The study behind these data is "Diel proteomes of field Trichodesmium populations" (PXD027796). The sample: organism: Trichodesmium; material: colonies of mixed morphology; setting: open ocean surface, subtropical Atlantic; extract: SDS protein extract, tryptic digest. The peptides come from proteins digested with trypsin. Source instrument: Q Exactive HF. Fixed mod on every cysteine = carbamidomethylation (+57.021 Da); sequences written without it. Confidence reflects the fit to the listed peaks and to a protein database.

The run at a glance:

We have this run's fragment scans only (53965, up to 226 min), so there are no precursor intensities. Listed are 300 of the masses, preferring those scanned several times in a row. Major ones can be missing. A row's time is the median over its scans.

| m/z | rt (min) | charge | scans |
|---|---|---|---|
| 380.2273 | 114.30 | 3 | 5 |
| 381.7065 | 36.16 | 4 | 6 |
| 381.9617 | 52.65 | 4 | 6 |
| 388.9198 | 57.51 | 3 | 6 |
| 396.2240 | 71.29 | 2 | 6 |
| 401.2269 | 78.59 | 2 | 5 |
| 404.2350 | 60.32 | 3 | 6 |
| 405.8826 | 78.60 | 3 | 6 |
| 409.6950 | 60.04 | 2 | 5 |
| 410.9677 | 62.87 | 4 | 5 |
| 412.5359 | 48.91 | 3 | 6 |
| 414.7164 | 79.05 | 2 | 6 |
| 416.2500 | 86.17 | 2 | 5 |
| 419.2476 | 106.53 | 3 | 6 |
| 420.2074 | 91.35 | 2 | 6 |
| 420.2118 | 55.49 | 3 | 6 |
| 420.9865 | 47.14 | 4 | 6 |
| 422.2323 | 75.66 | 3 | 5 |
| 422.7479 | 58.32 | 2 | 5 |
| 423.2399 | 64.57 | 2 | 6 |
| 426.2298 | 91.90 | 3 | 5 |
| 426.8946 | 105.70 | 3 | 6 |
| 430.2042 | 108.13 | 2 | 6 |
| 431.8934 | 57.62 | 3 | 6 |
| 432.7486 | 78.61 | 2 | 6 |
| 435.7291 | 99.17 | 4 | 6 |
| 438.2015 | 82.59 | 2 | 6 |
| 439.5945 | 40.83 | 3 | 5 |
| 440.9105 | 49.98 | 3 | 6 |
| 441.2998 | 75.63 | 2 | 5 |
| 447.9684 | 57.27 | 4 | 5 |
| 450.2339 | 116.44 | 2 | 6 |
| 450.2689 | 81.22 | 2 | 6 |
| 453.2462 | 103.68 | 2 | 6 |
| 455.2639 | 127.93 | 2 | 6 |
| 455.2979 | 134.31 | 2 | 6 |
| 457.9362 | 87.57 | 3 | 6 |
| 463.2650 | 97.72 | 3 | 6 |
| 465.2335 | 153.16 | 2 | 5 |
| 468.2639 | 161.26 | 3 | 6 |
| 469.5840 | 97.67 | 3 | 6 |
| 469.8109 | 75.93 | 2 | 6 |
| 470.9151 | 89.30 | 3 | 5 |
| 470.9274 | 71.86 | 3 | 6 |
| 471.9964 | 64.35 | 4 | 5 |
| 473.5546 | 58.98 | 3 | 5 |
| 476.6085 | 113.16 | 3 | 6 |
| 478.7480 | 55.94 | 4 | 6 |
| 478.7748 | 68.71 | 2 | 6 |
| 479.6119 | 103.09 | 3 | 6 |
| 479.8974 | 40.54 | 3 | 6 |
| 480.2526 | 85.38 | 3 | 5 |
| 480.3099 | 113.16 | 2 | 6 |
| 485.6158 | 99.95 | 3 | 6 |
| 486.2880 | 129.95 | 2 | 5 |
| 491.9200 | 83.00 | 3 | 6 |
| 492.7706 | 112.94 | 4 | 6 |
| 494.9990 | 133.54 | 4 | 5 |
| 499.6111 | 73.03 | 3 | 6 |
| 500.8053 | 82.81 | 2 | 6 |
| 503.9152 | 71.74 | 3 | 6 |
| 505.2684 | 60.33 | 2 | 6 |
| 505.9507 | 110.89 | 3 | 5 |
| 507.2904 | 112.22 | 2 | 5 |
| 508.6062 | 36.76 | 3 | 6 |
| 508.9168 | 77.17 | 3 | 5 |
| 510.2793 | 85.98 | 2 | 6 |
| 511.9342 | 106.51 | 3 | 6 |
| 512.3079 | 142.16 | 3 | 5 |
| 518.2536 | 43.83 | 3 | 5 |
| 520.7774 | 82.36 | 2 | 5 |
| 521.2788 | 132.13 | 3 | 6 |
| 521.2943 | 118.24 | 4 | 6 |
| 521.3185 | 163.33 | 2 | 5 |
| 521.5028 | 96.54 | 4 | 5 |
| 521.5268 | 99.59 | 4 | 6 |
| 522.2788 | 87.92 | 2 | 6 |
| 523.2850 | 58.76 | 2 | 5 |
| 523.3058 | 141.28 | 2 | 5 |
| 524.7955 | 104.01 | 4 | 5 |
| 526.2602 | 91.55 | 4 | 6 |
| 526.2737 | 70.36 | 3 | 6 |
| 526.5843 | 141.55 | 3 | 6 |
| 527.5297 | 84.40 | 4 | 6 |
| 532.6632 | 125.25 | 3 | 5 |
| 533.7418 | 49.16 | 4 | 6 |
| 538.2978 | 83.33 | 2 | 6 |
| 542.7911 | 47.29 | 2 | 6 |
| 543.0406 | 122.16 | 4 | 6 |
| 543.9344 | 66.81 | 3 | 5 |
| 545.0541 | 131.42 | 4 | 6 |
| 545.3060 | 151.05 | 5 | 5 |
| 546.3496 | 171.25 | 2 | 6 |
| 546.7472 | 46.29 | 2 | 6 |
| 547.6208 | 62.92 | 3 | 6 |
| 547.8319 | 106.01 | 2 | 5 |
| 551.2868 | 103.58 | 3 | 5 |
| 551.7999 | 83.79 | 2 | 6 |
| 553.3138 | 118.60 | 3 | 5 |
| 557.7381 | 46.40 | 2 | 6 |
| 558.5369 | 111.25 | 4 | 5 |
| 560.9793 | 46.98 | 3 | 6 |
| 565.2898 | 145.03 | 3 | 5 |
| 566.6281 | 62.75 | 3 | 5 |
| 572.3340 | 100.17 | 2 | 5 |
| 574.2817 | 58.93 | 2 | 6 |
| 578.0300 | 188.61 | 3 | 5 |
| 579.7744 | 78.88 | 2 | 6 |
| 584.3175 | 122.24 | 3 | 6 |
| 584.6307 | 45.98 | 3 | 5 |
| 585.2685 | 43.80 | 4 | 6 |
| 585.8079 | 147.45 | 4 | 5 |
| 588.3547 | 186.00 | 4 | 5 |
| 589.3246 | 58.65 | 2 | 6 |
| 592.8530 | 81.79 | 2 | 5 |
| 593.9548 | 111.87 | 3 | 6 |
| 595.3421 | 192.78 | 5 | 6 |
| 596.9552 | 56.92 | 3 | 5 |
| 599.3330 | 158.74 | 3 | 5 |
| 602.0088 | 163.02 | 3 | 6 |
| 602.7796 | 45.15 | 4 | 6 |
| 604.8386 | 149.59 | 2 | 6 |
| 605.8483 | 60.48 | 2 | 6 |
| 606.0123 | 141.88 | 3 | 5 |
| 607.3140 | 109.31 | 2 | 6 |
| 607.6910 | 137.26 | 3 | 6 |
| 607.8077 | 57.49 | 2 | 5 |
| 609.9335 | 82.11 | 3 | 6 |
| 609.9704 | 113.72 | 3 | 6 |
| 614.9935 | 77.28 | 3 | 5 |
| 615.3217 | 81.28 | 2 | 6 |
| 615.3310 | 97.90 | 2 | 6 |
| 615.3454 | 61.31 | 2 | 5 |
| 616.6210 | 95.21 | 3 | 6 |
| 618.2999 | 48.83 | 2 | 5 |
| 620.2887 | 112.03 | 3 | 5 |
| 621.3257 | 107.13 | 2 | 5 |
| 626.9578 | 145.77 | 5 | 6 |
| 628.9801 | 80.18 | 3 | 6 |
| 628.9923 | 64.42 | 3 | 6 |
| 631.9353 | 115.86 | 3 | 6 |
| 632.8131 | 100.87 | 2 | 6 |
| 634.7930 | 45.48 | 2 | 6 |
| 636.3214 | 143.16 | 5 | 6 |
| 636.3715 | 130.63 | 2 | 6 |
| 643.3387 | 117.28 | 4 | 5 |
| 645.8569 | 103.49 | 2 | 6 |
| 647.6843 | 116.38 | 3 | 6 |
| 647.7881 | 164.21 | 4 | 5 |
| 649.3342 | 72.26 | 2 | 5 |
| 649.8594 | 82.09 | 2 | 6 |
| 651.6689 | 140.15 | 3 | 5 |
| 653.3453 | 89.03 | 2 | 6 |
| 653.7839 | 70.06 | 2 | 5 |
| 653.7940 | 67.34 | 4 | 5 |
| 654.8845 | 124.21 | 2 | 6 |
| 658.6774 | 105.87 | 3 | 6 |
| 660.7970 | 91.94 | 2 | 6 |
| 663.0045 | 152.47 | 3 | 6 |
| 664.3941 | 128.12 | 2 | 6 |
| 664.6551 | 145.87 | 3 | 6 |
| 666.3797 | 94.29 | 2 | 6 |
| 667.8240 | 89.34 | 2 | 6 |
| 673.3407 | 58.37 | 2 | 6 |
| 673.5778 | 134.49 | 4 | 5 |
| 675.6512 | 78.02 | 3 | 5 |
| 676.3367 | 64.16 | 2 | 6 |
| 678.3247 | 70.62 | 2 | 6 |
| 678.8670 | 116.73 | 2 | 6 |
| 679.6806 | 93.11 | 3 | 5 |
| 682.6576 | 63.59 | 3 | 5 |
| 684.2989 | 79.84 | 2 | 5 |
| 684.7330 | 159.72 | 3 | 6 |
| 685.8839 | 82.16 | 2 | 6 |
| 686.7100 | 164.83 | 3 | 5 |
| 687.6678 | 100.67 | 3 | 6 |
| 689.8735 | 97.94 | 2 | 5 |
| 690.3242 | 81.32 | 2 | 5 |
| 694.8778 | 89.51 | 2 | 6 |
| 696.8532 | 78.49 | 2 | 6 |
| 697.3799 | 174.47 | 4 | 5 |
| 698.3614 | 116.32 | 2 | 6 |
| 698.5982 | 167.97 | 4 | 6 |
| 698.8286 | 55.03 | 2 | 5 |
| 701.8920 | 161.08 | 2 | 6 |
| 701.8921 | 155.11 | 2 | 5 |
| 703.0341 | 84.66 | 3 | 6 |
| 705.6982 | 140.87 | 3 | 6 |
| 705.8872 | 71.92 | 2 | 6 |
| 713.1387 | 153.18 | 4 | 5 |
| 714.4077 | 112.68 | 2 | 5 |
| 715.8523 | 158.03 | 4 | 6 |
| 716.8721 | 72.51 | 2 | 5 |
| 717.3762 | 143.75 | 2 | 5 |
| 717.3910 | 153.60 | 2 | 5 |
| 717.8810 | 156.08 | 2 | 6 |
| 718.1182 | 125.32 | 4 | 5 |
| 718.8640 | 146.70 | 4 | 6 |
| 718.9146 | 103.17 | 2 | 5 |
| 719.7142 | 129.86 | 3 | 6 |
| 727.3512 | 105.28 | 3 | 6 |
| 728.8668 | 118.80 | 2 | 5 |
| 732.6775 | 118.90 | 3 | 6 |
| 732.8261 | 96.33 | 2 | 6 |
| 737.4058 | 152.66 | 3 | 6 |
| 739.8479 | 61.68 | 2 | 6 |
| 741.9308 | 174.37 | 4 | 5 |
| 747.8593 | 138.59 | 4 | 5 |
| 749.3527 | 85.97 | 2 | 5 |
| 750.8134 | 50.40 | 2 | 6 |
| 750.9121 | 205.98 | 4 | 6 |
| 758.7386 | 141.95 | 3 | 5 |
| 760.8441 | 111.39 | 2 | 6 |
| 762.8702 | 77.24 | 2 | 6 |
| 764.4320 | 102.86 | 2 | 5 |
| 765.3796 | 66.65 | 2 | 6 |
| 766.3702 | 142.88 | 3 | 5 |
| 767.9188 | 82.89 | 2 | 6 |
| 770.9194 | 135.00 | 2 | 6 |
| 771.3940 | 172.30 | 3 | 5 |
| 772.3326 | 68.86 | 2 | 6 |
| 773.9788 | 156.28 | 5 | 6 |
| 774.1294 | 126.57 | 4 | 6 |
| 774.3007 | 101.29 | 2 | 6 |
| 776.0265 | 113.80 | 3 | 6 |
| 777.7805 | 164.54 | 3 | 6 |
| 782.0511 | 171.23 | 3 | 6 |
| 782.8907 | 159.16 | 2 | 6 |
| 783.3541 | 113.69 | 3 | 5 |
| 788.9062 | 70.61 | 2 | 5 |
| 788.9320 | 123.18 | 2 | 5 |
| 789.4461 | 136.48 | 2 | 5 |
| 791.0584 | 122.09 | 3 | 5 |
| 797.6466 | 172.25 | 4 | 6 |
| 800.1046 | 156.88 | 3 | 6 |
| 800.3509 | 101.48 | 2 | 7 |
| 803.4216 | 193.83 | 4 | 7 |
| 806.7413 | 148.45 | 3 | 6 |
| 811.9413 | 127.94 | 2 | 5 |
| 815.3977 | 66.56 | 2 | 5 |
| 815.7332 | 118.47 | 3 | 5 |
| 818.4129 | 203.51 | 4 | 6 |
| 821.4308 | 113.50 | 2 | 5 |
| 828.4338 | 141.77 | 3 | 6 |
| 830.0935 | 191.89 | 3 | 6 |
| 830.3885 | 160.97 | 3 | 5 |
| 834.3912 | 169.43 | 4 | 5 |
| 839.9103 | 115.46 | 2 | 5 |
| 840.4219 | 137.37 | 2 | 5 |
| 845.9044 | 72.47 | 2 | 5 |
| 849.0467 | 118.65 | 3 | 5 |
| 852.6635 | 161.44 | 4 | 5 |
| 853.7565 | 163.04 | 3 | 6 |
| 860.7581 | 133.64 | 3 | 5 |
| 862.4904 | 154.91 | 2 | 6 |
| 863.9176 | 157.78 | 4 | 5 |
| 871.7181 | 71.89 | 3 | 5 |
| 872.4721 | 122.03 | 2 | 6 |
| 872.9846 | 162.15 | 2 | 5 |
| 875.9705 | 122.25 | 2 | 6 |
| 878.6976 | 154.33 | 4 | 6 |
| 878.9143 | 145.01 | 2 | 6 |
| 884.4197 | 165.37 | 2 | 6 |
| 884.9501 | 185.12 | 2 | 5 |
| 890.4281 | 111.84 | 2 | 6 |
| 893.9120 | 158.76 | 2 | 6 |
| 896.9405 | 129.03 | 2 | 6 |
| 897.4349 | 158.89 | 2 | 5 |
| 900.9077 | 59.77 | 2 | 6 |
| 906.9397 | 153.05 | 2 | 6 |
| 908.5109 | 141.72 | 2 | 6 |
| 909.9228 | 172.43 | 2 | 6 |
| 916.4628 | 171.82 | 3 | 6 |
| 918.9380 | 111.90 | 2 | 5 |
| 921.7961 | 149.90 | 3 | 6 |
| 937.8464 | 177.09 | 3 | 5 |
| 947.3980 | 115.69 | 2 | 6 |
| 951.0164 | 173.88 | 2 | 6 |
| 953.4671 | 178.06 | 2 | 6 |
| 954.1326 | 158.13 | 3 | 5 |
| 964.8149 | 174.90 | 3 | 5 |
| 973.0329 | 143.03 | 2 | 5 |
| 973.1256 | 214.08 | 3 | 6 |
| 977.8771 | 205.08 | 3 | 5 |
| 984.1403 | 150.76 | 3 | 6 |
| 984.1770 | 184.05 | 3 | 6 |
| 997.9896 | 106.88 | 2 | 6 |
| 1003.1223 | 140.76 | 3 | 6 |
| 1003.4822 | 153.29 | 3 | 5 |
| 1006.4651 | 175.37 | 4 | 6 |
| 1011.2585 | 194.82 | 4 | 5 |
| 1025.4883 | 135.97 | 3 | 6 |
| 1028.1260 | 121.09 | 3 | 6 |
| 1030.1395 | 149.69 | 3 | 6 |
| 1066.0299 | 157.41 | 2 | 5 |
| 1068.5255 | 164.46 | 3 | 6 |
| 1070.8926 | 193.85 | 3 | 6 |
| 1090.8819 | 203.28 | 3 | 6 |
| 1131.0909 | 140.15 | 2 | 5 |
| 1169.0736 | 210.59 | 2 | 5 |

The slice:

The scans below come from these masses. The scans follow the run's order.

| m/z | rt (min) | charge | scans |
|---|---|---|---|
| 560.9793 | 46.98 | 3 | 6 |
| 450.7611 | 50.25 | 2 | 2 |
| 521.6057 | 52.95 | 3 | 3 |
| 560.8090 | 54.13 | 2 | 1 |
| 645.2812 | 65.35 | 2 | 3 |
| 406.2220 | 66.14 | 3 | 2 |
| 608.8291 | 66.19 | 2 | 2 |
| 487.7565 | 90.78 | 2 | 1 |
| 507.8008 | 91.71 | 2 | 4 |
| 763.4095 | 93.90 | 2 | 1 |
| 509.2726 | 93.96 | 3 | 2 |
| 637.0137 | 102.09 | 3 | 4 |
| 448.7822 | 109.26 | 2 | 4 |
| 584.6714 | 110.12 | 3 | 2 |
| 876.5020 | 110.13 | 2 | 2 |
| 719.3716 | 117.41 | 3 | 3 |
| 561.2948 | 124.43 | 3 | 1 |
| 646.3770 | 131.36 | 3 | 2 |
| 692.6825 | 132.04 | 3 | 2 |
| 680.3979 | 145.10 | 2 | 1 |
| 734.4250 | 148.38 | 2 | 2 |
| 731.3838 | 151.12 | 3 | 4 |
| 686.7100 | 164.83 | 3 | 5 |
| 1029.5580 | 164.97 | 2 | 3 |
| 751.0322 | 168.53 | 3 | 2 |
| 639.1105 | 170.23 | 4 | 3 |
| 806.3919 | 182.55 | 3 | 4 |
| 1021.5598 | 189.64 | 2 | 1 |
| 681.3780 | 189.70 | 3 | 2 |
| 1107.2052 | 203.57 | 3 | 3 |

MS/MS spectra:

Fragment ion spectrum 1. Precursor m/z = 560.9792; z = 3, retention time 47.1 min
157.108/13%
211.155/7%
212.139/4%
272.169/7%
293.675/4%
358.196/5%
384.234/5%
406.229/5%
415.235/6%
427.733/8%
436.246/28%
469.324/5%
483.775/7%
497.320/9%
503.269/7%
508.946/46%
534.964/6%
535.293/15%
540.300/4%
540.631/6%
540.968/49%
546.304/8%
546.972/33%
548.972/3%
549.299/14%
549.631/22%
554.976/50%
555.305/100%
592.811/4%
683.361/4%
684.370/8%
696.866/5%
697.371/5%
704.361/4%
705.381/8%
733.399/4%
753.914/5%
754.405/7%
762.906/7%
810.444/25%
Peak assignments: 272.17 = y2+, 293.68 = y5++, 358.20 = y6++, 436.25 = y7++, 592.81 = y10++, 762.91 = y13++, 508.95 = y13+++, 384.23 = b3+, 497.32 = b4+, 810.44 = b7+, 483.78 = b8++, 705.38 = b12++, 753.91 = b13++, 157.11 = y1-H2O+, 697.37 = y6-H2O+, 427.73 = y7-NH3++, 754.41 = y13-NH3++, 696.87 = b12-NH3++, 469.32 = a4+, 554.98 = precursor-H2O+++, 555.31 = precursor-NH3+++
ID: RVQLPTDRETGRPR (confidence 99%)

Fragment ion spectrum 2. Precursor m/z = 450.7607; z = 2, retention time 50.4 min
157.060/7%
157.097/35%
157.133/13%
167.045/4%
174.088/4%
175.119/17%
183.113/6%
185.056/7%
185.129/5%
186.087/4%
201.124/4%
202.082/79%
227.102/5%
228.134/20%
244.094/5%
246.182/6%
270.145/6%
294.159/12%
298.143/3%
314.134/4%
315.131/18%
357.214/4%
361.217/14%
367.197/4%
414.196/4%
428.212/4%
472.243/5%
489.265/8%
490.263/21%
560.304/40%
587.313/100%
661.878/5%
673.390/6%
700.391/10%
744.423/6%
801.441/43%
Peak assignments: 246.18 = y2+, 489.27 = y4+, 560.30 = y5+, 673.39 = y6+, 744.42 = y7+, 801.44 = y8+, 157.10 = b2+, 228.13 = b3+, 357.21 = y3-H2O+, 472.24 = y4-NH3+, 315.13 = internal-ANE, 414.20 = internal-ANEV, 428.21 = internal-IANE
ID: VGAIANEVK (confidence 99%)

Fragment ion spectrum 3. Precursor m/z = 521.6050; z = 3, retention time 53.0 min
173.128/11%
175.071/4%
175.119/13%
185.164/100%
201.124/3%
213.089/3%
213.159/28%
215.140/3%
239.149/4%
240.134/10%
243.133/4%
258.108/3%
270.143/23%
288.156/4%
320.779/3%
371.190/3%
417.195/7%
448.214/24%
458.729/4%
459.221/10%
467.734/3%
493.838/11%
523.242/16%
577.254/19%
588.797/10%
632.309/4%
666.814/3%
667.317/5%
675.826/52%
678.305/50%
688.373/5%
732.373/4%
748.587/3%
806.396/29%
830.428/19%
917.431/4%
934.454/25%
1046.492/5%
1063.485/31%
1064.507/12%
Peak assignments: 175.12 = y1+, 448.21 = y4+, 577.25 = y5+, 678.31 = y6+, 806.40 = y7+, 934.45 = y8+, 467.73 = y8++, 1063.49 = y9+, 588.80 = y10++, 632.31 = y11++, 675.83 = y12++, 732.37 = y13++, 213.16 = b2+, 917.43 = y8-NH3+, 458.73 = y8-H2O++, 459.22 = y8-NH3++, 523.24 = y9-H2O++, 666.81 = y12-H2O++, 667.32 = y12-NH3++, 185.16 = a2+, 173.13 = internal-IS-CO, 175.07 = internal-SS, 201.12 = internal-IS, 215.14 = internal-IE-CO, 243.13 = internal-IE, 258.11 = internal-EQ, 270.14 = internal-ISS-H2O, 288.16 = internal-ISS, 371.19 = internal-IEQ, 417.20 = internal-SSIE
ID: VISSIEQKTEGSER (confidence 99%)

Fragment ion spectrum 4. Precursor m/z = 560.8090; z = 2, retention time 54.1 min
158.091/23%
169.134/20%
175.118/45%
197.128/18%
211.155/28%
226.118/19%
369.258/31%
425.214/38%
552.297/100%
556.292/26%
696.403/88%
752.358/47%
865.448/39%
Peak assignments: 175.12 = y1+, 425.21 = y3+, 752.36 = y6+, 865.45 = y7+, 369.26 = b3+, 696.40 = b6+, 158.09 = y1-NH3+, 552.30 = precursor-NH3++
ID: RVLPTEYSR (confidence 98%)

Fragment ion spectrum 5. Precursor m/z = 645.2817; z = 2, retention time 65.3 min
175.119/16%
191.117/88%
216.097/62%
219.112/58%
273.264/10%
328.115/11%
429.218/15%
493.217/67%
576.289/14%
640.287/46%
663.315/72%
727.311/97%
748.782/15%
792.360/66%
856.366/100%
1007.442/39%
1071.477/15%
Peak assignments: 175.12 = y1+, 493.22 = y4+, 640.29 = y5+, 727.31 = y6+, 856.37 = y7+, 219.11 = b2+, 429.22 = y4-CH4SO+, 576.29 = y5-CH4SO+, 663.32 = y6-CH4SO+, 792.36 = y7-CH4SO+, 191.12 = a2+, 216.10 = internal-SQ
ID: FASQESFGM[Oxidation]NR (confidence 99%)

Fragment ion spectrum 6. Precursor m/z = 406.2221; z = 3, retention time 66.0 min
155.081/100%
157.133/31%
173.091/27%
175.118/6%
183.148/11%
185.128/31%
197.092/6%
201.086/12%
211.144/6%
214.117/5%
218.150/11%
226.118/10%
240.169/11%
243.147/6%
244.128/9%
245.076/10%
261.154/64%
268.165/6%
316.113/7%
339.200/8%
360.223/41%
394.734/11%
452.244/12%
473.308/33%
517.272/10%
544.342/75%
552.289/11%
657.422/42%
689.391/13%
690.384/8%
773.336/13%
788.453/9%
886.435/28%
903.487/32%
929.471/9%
Peak assignments: 218.15 = y2+, 689.39 = y6+, 788.45 = y7+, 394.73 = y7++, 903.49 = y8+, 452.24 = y8++, 552.29 = y10++, 185.13 = b2+, 886.44 = b8+, 157.13 = a2+, 316.11 = internal-AED
ID: IAEDVSRDLAK (confidence 99%)

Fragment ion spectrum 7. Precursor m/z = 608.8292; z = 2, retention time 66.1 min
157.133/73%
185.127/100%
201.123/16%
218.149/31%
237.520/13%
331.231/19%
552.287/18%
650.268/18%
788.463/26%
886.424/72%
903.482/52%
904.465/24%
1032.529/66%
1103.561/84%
The same neutral mass as scan 6, in a different charge state and at about the same time. Recurring here: that scan's b2+, b8+, y2+, y7+, y8+ and y10++.
Peak assignments: 218.15 = y2+, 331.23 = y3+, 788.46 = y7+, 903.48 = y8+, 1032.53 = y9+, 1103.56 = y10+, 552.29 = y10++, 185.13 = b2+, 886.42 = b8+, 201.12 = y2-NH3+, 157.13 = a2+
ID: IAEDVSRDLAK (confidence 99%)

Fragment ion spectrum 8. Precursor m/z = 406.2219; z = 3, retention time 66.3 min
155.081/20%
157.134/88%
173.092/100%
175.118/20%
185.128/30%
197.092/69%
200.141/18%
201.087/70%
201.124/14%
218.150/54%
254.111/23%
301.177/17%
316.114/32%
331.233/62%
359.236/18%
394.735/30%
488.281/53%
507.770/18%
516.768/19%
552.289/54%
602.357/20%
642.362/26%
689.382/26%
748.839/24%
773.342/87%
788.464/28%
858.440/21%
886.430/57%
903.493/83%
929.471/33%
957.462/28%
The same neutral mass as scan 7, in a different charge state and at about the same time. Shared peaks include scan 7's b2+, b8+, y2+, y3+, y7+, y8+ and y10++.
Peak assignments: 218.15 = y2+, 331.23 = y3+, 602.36 = y5+, 788.46 = y7+, 394.74 = y7++, 903.49 = y8+, 516.77 = y9++, 552.29 = y10++, 185.13 = b2+, 886.43 = b8+, 200.14 = y2-H2O+, 201.12 = y2-NH3+, 507.77 = y9-H2O++, 157.13 = a2+, 173.09 = internal-AE-CO, 201.09 = internal-AE, 316.11 = internal-AED
ID: IAEDVSRDLAK (confidence 99%)

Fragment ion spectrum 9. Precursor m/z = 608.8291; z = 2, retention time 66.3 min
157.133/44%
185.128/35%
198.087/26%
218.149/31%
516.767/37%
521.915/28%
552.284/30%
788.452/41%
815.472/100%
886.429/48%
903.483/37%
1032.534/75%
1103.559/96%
The same precursor as scan 7 and at about the same time. Recurring here: that scan's b2+, b8+, y2+, y7+, y8+, y9+, y10+ and y10++.
Peak assignments: 218.15 = y2+, 788.45 = y7+, 903.48 = y8+, 1032.53 = y9+, 516.77 = y9++, 1103.56 = y10+, 552.28 = y10++, 185.13 = b2+, 886.43 = b8+, 157.13 = a2+
ID: IAEDVSRDLAK (confidence 99%)

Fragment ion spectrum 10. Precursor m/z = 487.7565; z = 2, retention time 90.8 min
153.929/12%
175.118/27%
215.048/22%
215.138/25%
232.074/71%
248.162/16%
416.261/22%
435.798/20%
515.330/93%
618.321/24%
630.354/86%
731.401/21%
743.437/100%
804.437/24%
Peak assignments: 175.12 = y1+, 416.26 = y4+, 515.33 = y5+, 630.35 = y6+, 743.44 = y7+, 232.07 = b2+
ID: ACLDVGLAR (confidence 99%)

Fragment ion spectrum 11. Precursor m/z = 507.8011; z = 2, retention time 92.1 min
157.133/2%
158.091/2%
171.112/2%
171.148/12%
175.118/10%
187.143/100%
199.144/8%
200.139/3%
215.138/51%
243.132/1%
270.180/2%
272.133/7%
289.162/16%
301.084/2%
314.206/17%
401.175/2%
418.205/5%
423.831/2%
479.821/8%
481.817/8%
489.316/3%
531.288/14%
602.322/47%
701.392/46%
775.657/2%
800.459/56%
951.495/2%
Peak assignments: 175.12 = y1+, 289.16 = y2+, 418.21 = y3+, 531.29 = y4+, 602.32 = y5+, 701.39 = y6+, 800.46 = y7+, 215.14 = b2+, 314.21 = b3+, 158.09 = y1-NH3+, 272.13 = y2-NH3+, 401.18 = y3-NH3+, 187.14 = a2+, 171.11 = internal-VA, 171.15 = internal-VV-CO, 199.14 = internal-VV, 243.13 = internal-IE, 270.18 = internal-VVA
ID: TIVVAIENR (confidence 99%)

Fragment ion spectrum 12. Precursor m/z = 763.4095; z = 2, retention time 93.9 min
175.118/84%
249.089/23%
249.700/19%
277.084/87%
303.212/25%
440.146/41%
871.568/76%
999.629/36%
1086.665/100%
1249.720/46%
Peak assignments: 175.12 = y1+, 303.21 = y2+, 871.57 = y7+, 999.63 = y8+, 1086.67 = y9+, 1249.72 = y10+, 277.08 = b2+, 440.15 = b3+, 249.09 = a2+
ID: M[Oxidation]EYSQTQLLLKR (confidence 90%)

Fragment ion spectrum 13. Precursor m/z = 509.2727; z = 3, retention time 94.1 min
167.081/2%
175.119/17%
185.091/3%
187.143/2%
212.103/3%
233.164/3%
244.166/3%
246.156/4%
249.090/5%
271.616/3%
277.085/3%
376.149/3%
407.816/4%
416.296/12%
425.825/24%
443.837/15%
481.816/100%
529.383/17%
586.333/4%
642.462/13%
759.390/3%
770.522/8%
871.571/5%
The same neutral mass as scan 12, at another charge and at about the same time. Shared peaks include that scan's b2+, y1+ and y7+.
Peak assignments: 175.12 = y1+, 416.30 = y3+, 529.38 = y4+, 642.46 = y5+, 770.52 = y6+, 871.57 = y7+, 277.09 = b2+, 376.15 = b3-CH4SO+, 249.09 = a2+
ID: M[Oxidation]EYSQTQLLLKR (confidence 99%)

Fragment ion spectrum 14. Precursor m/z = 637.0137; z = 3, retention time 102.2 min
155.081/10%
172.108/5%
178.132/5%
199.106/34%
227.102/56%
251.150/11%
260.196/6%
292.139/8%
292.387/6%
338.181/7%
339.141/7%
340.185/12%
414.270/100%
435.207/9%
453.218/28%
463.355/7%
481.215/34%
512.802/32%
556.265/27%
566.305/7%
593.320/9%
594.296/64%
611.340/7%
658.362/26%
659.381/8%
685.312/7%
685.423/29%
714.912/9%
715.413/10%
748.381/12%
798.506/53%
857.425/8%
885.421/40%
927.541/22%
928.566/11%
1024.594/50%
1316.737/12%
Peak assignments: no assignments
ID: unassigned

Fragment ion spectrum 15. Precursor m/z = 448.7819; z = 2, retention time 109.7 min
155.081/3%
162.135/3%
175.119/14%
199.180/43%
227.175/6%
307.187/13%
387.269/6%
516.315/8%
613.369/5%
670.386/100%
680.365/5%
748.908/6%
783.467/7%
Peak assignments: 175.12 = y1+, 387.27 = y3+, 516.32 = y4+, 613.37 = y5+, 307.19 = y5++, 670.39 = y6+, 783.47 = y7+, 227.18 = b2+, 199.18 = a2+, 155.08 = internal-GP
ID: LLGPELVR (confidence 98%)

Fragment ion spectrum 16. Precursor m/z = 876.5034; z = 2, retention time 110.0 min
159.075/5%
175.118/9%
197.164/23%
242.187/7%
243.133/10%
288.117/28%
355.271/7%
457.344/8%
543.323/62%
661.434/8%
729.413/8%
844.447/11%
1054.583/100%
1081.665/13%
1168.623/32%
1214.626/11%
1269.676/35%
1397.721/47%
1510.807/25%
Peak assignments: 175.12 = y1+, 543.32 = y5+, 844.45 = y8+, 1054.58 = y10+, 1168.62 = y11+, 1269.68 = y12+, 1397.72 = y14+, 1510.81 = y15+, 242.19 = b2+, 355.27 = b3+, 159.08 = internal-GT
ID: KIIGATNPLTAEPGTIR (confidence 99%)

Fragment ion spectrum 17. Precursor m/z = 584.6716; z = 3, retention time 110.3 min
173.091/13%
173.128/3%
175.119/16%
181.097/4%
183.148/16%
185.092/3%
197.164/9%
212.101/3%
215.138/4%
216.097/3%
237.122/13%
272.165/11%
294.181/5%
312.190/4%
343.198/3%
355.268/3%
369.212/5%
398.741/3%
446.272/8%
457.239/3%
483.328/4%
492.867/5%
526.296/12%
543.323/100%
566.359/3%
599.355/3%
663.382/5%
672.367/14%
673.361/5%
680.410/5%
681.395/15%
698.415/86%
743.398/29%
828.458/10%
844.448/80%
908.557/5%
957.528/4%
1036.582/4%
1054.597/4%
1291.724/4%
The same neutral mass as scan 16, in a different charge state and at about the same time. The peaks in common include scan 16's b3+, y1+, y5+, y8+ and y10+.
Peak assignments: 175.12 = y1+, 446.27 = y4+, 543.32 = y5+, 272.17 = y5++, 672.37 = y6+, 743.40 = y7+, 844.45 = y8+, 957.53 = y9+, 1054.60 = y10+, 355.27 = b3+, 483.33 = b5+, 698.42 = b7+, 908.56 = b9+, 526.30 = y5-NH3+, 1036.58 = y10-H2O+, 566.36 = b6-H2O+, 680.41 = b7-H2O+, 681.40 = b7-NH3+, 173.09 = internal-AT, 212.10 = internal-NP, 215.14 = internal-LT, 216.10 = internal-TN, 294.18 = internal-PLT-H2O, 312.19 = internal-PLT, 343.20 = internal-IGAT, 369.21 = internal-PGTI
ID: KIIGATNPLTAEPGTIR (confidence 99%)

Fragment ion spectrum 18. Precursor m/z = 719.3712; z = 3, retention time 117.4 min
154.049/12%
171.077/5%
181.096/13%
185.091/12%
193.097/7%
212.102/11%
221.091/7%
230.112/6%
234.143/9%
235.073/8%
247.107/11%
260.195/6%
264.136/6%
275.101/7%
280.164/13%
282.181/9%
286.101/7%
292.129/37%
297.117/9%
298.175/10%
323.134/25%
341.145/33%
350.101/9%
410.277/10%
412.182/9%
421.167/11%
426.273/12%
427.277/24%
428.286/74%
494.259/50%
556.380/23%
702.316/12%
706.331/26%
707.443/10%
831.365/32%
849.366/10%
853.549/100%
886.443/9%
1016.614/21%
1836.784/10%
Peak assignments: 260.20 = y2+, 428.29 = y4+, 556.38 = y5+, 853.55 = y8+, 427.28 = y8++, 1016.61 = y9+, 230.11 = b2+, 849.37 = b8+, 410.28 = y4-H2O+, 212.10 = b2-H2O+, 341.15 = b3-NH3+, 412.18 = b4-NH3+, 702.32 = b7-H2O+, 831.37 = b8-H2O+, 264.14 = internal-YQ-CO, 280.16 = internal-PTV-H2O, 282.18 = internal-PAL, 292.13 = internal-YQ, 298.18 = internal-PTV, 421.17 = internal-EYQ, 426.27 = internal-PTVK
ID: QTQASGFEYQYPTVKPALK (confidence 90%)

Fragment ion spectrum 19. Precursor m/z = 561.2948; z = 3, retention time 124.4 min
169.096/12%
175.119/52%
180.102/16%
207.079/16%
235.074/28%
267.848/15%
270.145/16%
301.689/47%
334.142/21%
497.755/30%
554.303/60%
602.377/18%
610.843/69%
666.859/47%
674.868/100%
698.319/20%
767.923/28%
Peak assignments: 175.12 = y1+, 602.38 = y5+, 301.69 = y5++, 497.76 = y8++, 554.30 = y9++, 610.84 = y10++, 674.87 = y11++, 767.92 = y13++, 235.07 = b2+, 334.14 = b3+, 270.15 = b3-CH4SO+, 207.08 = a2+
ID: M[Oxidation]SVQLLYNDALSRR (confidence 99%)

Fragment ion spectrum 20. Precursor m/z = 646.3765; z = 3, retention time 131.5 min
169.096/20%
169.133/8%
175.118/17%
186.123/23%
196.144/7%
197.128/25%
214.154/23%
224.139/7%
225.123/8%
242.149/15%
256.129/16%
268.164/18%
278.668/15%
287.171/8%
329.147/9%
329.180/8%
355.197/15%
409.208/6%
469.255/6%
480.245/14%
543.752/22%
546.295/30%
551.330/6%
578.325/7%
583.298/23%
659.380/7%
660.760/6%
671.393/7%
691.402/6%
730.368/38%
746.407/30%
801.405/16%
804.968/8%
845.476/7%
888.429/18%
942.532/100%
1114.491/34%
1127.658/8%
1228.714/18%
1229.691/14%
Peak assignments: 175.12 = y1+, 546.30 = y6+, 659.38 = y7+, 746.41 = y8+, 845.48 = y9+, 942.53 = y10+, 1127.66 = y12+, 1228.71 = y13+, 671.39 = y14++, 804.97 = y17++, 242.15 = b2+, 329.18 = b3+, 224.14 = b2-H2O+, 225.12 = b2-NH3+, 409.21 = b4-NH3+, 480.25 = b5-NH3+, 578.33 = b6-H2O+, 691.40 = b7-H2O+, 214.15 = a2+, 169.10 = internal-PA, 169.13 = internal-PV-CO, 186.12 = internal-GK, 197.13 = internal-PV, 256.13 = internal-SPA, 268.16 = internal-PAV, 287.17 = internal-TGK, 355.20 = internal-SPAV
ID: QLSPAVITGKPVSIGGSLGR (confidence 99%)

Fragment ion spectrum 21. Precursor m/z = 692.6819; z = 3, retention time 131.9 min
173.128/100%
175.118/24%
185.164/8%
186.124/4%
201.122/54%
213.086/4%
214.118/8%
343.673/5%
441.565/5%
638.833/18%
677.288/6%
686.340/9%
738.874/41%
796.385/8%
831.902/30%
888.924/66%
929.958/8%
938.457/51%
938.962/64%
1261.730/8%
Peak assignments: 175.12 = y1+, 686.34 = y6+, 343.67 = y6++, 638.83 = y11++, 738.87 = y13++, 796.39 = y14++, 831.90 = y15++, 888.92 = y16++, 938.46 = y17++, 201.12 = b2+, 173.13 = a2+, 186.12 = internal-VN-CO, 214.12 = internal-VN, 938.96 = y17++ iso1
ID: SIVNADAEARYLSPGELDR (confidence 90%)

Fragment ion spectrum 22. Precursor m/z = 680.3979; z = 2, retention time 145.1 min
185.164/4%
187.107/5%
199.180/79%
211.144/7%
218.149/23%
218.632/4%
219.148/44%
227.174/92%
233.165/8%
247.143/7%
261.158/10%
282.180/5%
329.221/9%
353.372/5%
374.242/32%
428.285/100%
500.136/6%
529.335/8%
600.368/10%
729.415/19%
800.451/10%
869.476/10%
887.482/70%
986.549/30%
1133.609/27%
Peak assignments: 218.15 = y2+, 428.29 = y4+, 529.34 = y5+, 600.37 = y6+, 729.42 = y7+, 800.45 = y8+, 887.48 = y9+, 986.55 = y10+, 1133.61 = y11+, 227.17 = b2+, 374.24 = b3+, 869.48 = y9-H2O+, 199.18 = a2+, 187.11 = internal-VS, 211.14 = internal-PL, 219.15 = internal-FV-CO, 233.17 = internal-LF-CO, 247.14 = internal-FV, 261.16 = internal-LF, 282.18 = internal-PLA
ID: ILFVSAEATPLAK (confidence 99%)

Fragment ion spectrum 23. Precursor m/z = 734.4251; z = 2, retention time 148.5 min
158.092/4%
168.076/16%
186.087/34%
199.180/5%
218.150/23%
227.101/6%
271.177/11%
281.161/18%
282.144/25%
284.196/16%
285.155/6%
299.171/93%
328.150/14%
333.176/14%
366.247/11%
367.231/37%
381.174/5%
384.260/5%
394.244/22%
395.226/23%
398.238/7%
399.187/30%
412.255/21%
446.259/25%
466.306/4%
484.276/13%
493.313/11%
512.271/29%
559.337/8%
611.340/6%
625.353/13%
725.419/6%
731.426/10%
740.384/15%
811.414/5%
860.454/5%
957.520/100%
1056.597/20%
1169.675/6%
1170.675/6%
Peak assignments: 218.15 = y2+, 333.18 = y3+, 446.26 = y4+, 731.43 = y7+, 957.52 = y9+, 1056.60 = y10+, 1169.68 = y11+, 186.09 = b2+, 299.17 = b3+, 412.26 = b4+, 168.08 = b2-H2O+, 281.16 = b3-H2O+, 282.14 = b3-NH3+, 394.24 = b4-H2O+, 395.23 = b4-NH3+, 493.31 = b5-H2O+, 158.09 = a2+, 271.18 = a3+, 384.26 = a4+, 725.42 = precursor-H2O++, 227.10 = internal-PE, 284.20 = internal-GLI, 328.15 = internal-PET, 399.19 = internal-PETA, 512.27 = internal-PETAI, 625.35 = internal-PETAII, 1170.68 = y11+ iso1
ID: QGLIVPETAIIDAK (confidence 99%)

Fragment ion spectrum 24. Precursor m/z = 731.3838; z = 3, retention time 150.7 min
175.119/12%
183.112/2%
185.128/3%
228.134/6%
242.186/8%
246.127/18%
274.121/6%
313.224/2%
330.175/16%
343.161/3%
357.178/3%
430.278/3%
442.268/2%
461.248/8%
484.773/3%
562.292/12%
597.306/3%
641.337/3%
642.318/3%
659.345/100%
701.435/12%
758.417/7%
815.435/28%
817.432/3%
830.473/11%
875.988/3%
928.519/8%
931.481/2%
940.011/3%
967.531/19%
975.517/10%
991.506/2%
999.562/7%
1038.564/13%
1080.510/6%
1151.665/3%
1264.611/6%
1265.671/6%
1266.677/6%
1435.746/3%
Peak assignments: no assignments
ID: no reliable match

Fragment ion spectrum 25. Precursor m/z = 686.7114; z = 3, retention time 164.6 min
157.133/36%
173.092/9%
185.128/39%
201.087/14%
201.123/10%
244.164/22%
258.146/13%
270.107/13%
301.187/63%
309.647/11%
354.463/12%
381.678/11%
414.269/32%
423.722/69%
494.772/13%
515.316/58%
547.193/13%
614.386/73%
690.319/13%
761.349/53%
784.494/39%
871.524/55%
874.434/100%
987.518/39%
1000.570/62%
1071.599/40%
Peak assignments: 244.16 = y2+, 301.19 = y3+, 414.27 = y4+, 515.32 = y5+, 614.39 = y6+, 784.49 = y8+, 871.52 = y9+, 1000.57 = y10+, 1071.60 = y11+, 185.13 = b2+, 761.35 = b7+, 874.43 = b8+, 987.52 = b9+, 157.13 = a2+, 173.09 = internal-AE-CO, 201.09 = internal-AE, 201.12 = internal-VT, 258.15 = internal-EK
ID: ALEKGM[Oxidation]DILAESVAVTLGPK (confidence 99%)

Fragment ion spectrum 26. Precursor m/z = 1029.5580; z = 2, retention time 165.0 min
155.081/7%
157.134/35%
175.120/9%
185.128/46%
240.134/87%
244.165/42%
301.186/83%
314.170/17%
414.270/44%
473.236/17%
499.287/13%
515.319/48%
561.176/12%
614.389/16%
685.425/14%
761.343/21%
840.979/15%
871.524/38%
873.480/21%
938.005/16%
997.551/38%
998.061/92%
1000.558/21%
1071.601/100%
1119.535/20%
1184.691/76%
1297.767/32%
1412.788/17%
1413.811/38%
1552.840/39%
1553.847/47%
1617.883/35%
The same neutral mass as scan 25, in a different charge state and at about the same time. Recurring here: that scan's y2+, y3+, y4+, y5+, y6+, y9+, y10+ and y11+.
Peak assignments: 244.17 = y2+, 301.19 = y3+, 414.27 = y4+, 515.32 = y5+, 614.39 = y6+, 685.43 = y7+, 871.52 = y9+, 1000.56 = y10+, 1071.60 = y11+, 1184.69 = y12+, 1297.77 = y13+, 1412.79 = y14+, 185.13 = b2+, 314.17 = b3+, 499.29 = b5+, 761.34 = b7+, 157.13 = a2+, 155.08 = internal-GP
ID: ALEKGM[Oxidation]DILAESVAVTLGPK (confidence 99%)

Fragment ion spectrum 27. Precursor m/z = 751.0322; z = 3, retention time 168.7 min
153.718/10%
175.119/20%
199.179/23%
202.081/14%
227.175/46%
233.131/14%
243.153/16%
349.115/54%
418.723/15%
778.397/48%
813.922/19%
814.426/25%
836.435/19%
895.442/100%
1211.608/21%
Peak assignments: 175.12 = y1+, 836.44 = y7+, 418.72 = y7++, 778.40 = y14++, 813.92 = y15++, 895.44 = y16++, 202.08 = b2+, 349.12 = b3+, 814.43 = y15++ iso1
ID: SNM[Oxidation]IYALGTLGYDFGTEARR (confidence 90%)

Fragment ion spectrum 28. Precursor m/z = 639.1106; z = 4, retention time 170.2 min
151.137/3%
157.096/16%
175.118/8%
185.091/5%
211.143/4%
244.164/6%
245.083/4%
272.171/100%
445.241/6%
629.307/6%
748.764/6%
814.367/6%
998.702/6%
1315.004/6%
Peak assignments: 175.12 = y1+, 272.17 = y2+, 629.31 = y6+, 814.37 = y8+, 185.09 = b2+, 445.24 = b4+, 157.10 = a2+, 211.14 = internal-PL
ID: SPLFFVDKIQKPLLIGQGANDPR (confidence 90%)

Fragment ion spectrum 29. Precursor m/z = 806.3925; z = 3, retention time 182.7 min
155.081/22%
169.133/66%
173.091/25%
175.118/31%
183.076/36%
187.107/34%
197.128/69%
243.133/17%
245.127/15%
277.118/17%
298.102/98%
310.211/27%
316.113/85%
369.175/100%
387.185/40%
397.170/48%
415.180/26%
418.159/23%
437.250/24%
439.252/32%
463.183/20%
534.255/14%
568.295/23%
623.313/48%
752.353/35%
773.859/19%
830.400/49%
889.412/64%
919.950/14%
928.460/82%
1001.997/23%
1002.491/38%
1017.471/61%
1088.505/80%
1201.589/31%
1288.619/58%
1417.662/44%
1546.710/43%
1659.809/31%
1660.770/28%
Peak assignments: no assignments
ID: unidentified

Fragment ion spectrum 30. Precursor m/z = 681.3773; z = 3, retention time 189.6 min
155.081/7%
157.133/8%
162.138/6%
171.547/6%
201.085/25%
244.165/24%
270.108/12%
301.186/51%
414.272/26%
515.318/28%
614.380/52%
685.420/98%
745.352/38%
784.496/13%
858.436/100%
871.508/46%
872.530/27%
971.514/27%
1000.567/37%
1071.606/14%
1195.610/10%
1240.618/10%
Relative to scan 26, this peptide measures about 15.99 Da lighter. Recurring here: scan 26's y3+, y4+, y5+, y6+, y7+, y9+, y10+ and y11+. Shifted by that mass: scan 26's b7+ to 745.35.
Peak assignments: 244.17 = y2+, 301.19 = y3+, 414.27 = y4+, 515.32 = y5+, 614.38 = y6+, 685.42 = y7+, 784.50 = y8+, 871.51 = y9+, 1000.57 = y10+, 1071.61 = y11+, 745.35 = b7+, 858.44 = b8+, 971.51 = b9+, 1240.62 = b12-H2O+, 157.13 = a2+, 155.08 = internal-GP, 201.09 = internal-AE
ID: ALEKGMDILAESVAVTLGPK (confidence 98%)

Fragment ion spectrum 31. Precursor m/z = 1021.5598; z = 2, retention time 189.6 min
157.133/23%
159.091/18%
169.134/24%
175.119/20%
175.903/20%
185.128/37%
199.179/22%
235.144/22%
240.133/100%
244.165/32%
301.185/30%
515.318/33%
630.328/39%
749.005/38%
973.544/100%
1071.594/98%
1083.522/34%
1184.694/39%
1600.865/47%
Same neutral mass as scan 30, in a different charge state and at about the same time. The peaks in common include that scan's y2+, y3+, y5+ and y11+.
Peak assignments: 244.17 = y2+, 301.19 = y3+, 515.32 = y5+, 1071.59 = y11+, 1184.69 = y12+, 1600.87 = y16+, 185.13 = b2+, 630.33 = b6+, 157.13 = a2+
ID: ALEKGMDILAESVAVTLGPK (confidence 90%)

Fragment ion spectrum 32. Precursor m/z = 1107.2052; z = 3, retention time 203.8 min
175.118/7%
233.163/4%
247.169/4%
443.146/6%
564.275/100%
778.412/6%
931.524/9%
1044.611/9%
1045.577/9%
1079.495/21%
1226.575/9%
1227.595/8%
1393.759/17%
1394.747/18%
Peak assignments: 175.12 = y1+, 564.28 = y4+, 778.41 = y6+, 1079.50 = y9+, 1226.58 = y10+, 931.52 = b9+, 1044.61 = b10+
ID: KGLYALVDAIIDSQEYNEAFGEDTIPYER (confidence 90%)

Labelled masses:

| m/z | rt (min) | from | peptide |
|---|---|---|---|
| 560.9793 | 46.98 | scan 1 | RVQLPTDRETGRPR |
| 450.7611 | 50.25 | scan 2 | VGAIANEVK |
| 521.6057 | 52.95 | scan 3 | VISSIEQKTEGSER |
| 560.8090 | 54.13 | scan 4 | RVLPTEYSR |
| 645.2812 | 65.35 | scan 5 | FASQESFGM[Oxidation]NR |
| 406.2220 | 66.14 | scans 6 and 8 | IAEDVSRDLAK |
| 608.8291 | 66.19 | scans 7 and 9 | IAEDVSRDLAK |
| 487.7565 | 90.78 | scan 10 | ACLDVGLAR |
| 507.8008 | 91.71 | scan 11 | TIVVAIENR |
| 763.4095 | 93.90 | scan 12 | M[Oxidation]EYSQTQLLLKR |
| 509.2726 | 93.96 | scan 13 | M[Oxidation]EYSQTQLLLKR |
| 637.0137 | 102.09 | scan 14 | unassigned |
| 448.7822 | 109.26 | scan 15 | LLGPELVR |
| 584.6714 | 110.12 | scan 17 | KIIGATNPLTAEPGTIR |
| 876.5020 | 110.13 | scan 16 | KIIGATNPLTAEPGTIR |
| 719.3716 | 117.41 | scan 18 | QTQASGFEYQYPTVKPALK |
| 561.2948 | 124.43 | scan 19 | M[Oxidation]SVQLLYNDALSRR |
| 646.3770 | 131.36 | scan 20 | QLSPAVITGKPVSIGGSLGR |
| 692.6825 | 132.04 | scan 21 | SIVNADAEARYLSPGELDR |
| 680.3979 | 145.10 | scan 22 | ILFVSAEATPLAK |
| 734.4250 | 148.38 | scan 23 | QGLIVPETAIIDAK |
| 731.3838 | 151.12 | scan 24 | unassigned |
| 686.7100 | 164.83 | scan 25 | ALEKGM[Oxidation]DILAESVAVTLGPK |
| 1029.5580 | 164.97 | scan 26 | ALEKGM[Oxidation]DILAESVAVTLGPK |
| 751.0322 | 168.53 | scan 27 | SNM[Oxidation]IYALGTLGYDFGTEARR |
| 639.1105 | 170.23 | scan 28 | SPLFFVDKIQKPLLIGQGANDPR |
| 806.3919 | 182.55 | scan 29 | unassigned |
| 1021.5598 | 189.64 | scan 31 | ALEKGMDILAESVAVTLGPK |
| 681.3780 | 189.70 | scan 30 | ALEKGMDILAESVAVTLGPK |
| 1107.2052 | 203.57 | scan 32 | KGLYALVDAIIDSQEYNEAFGEDTIPYER |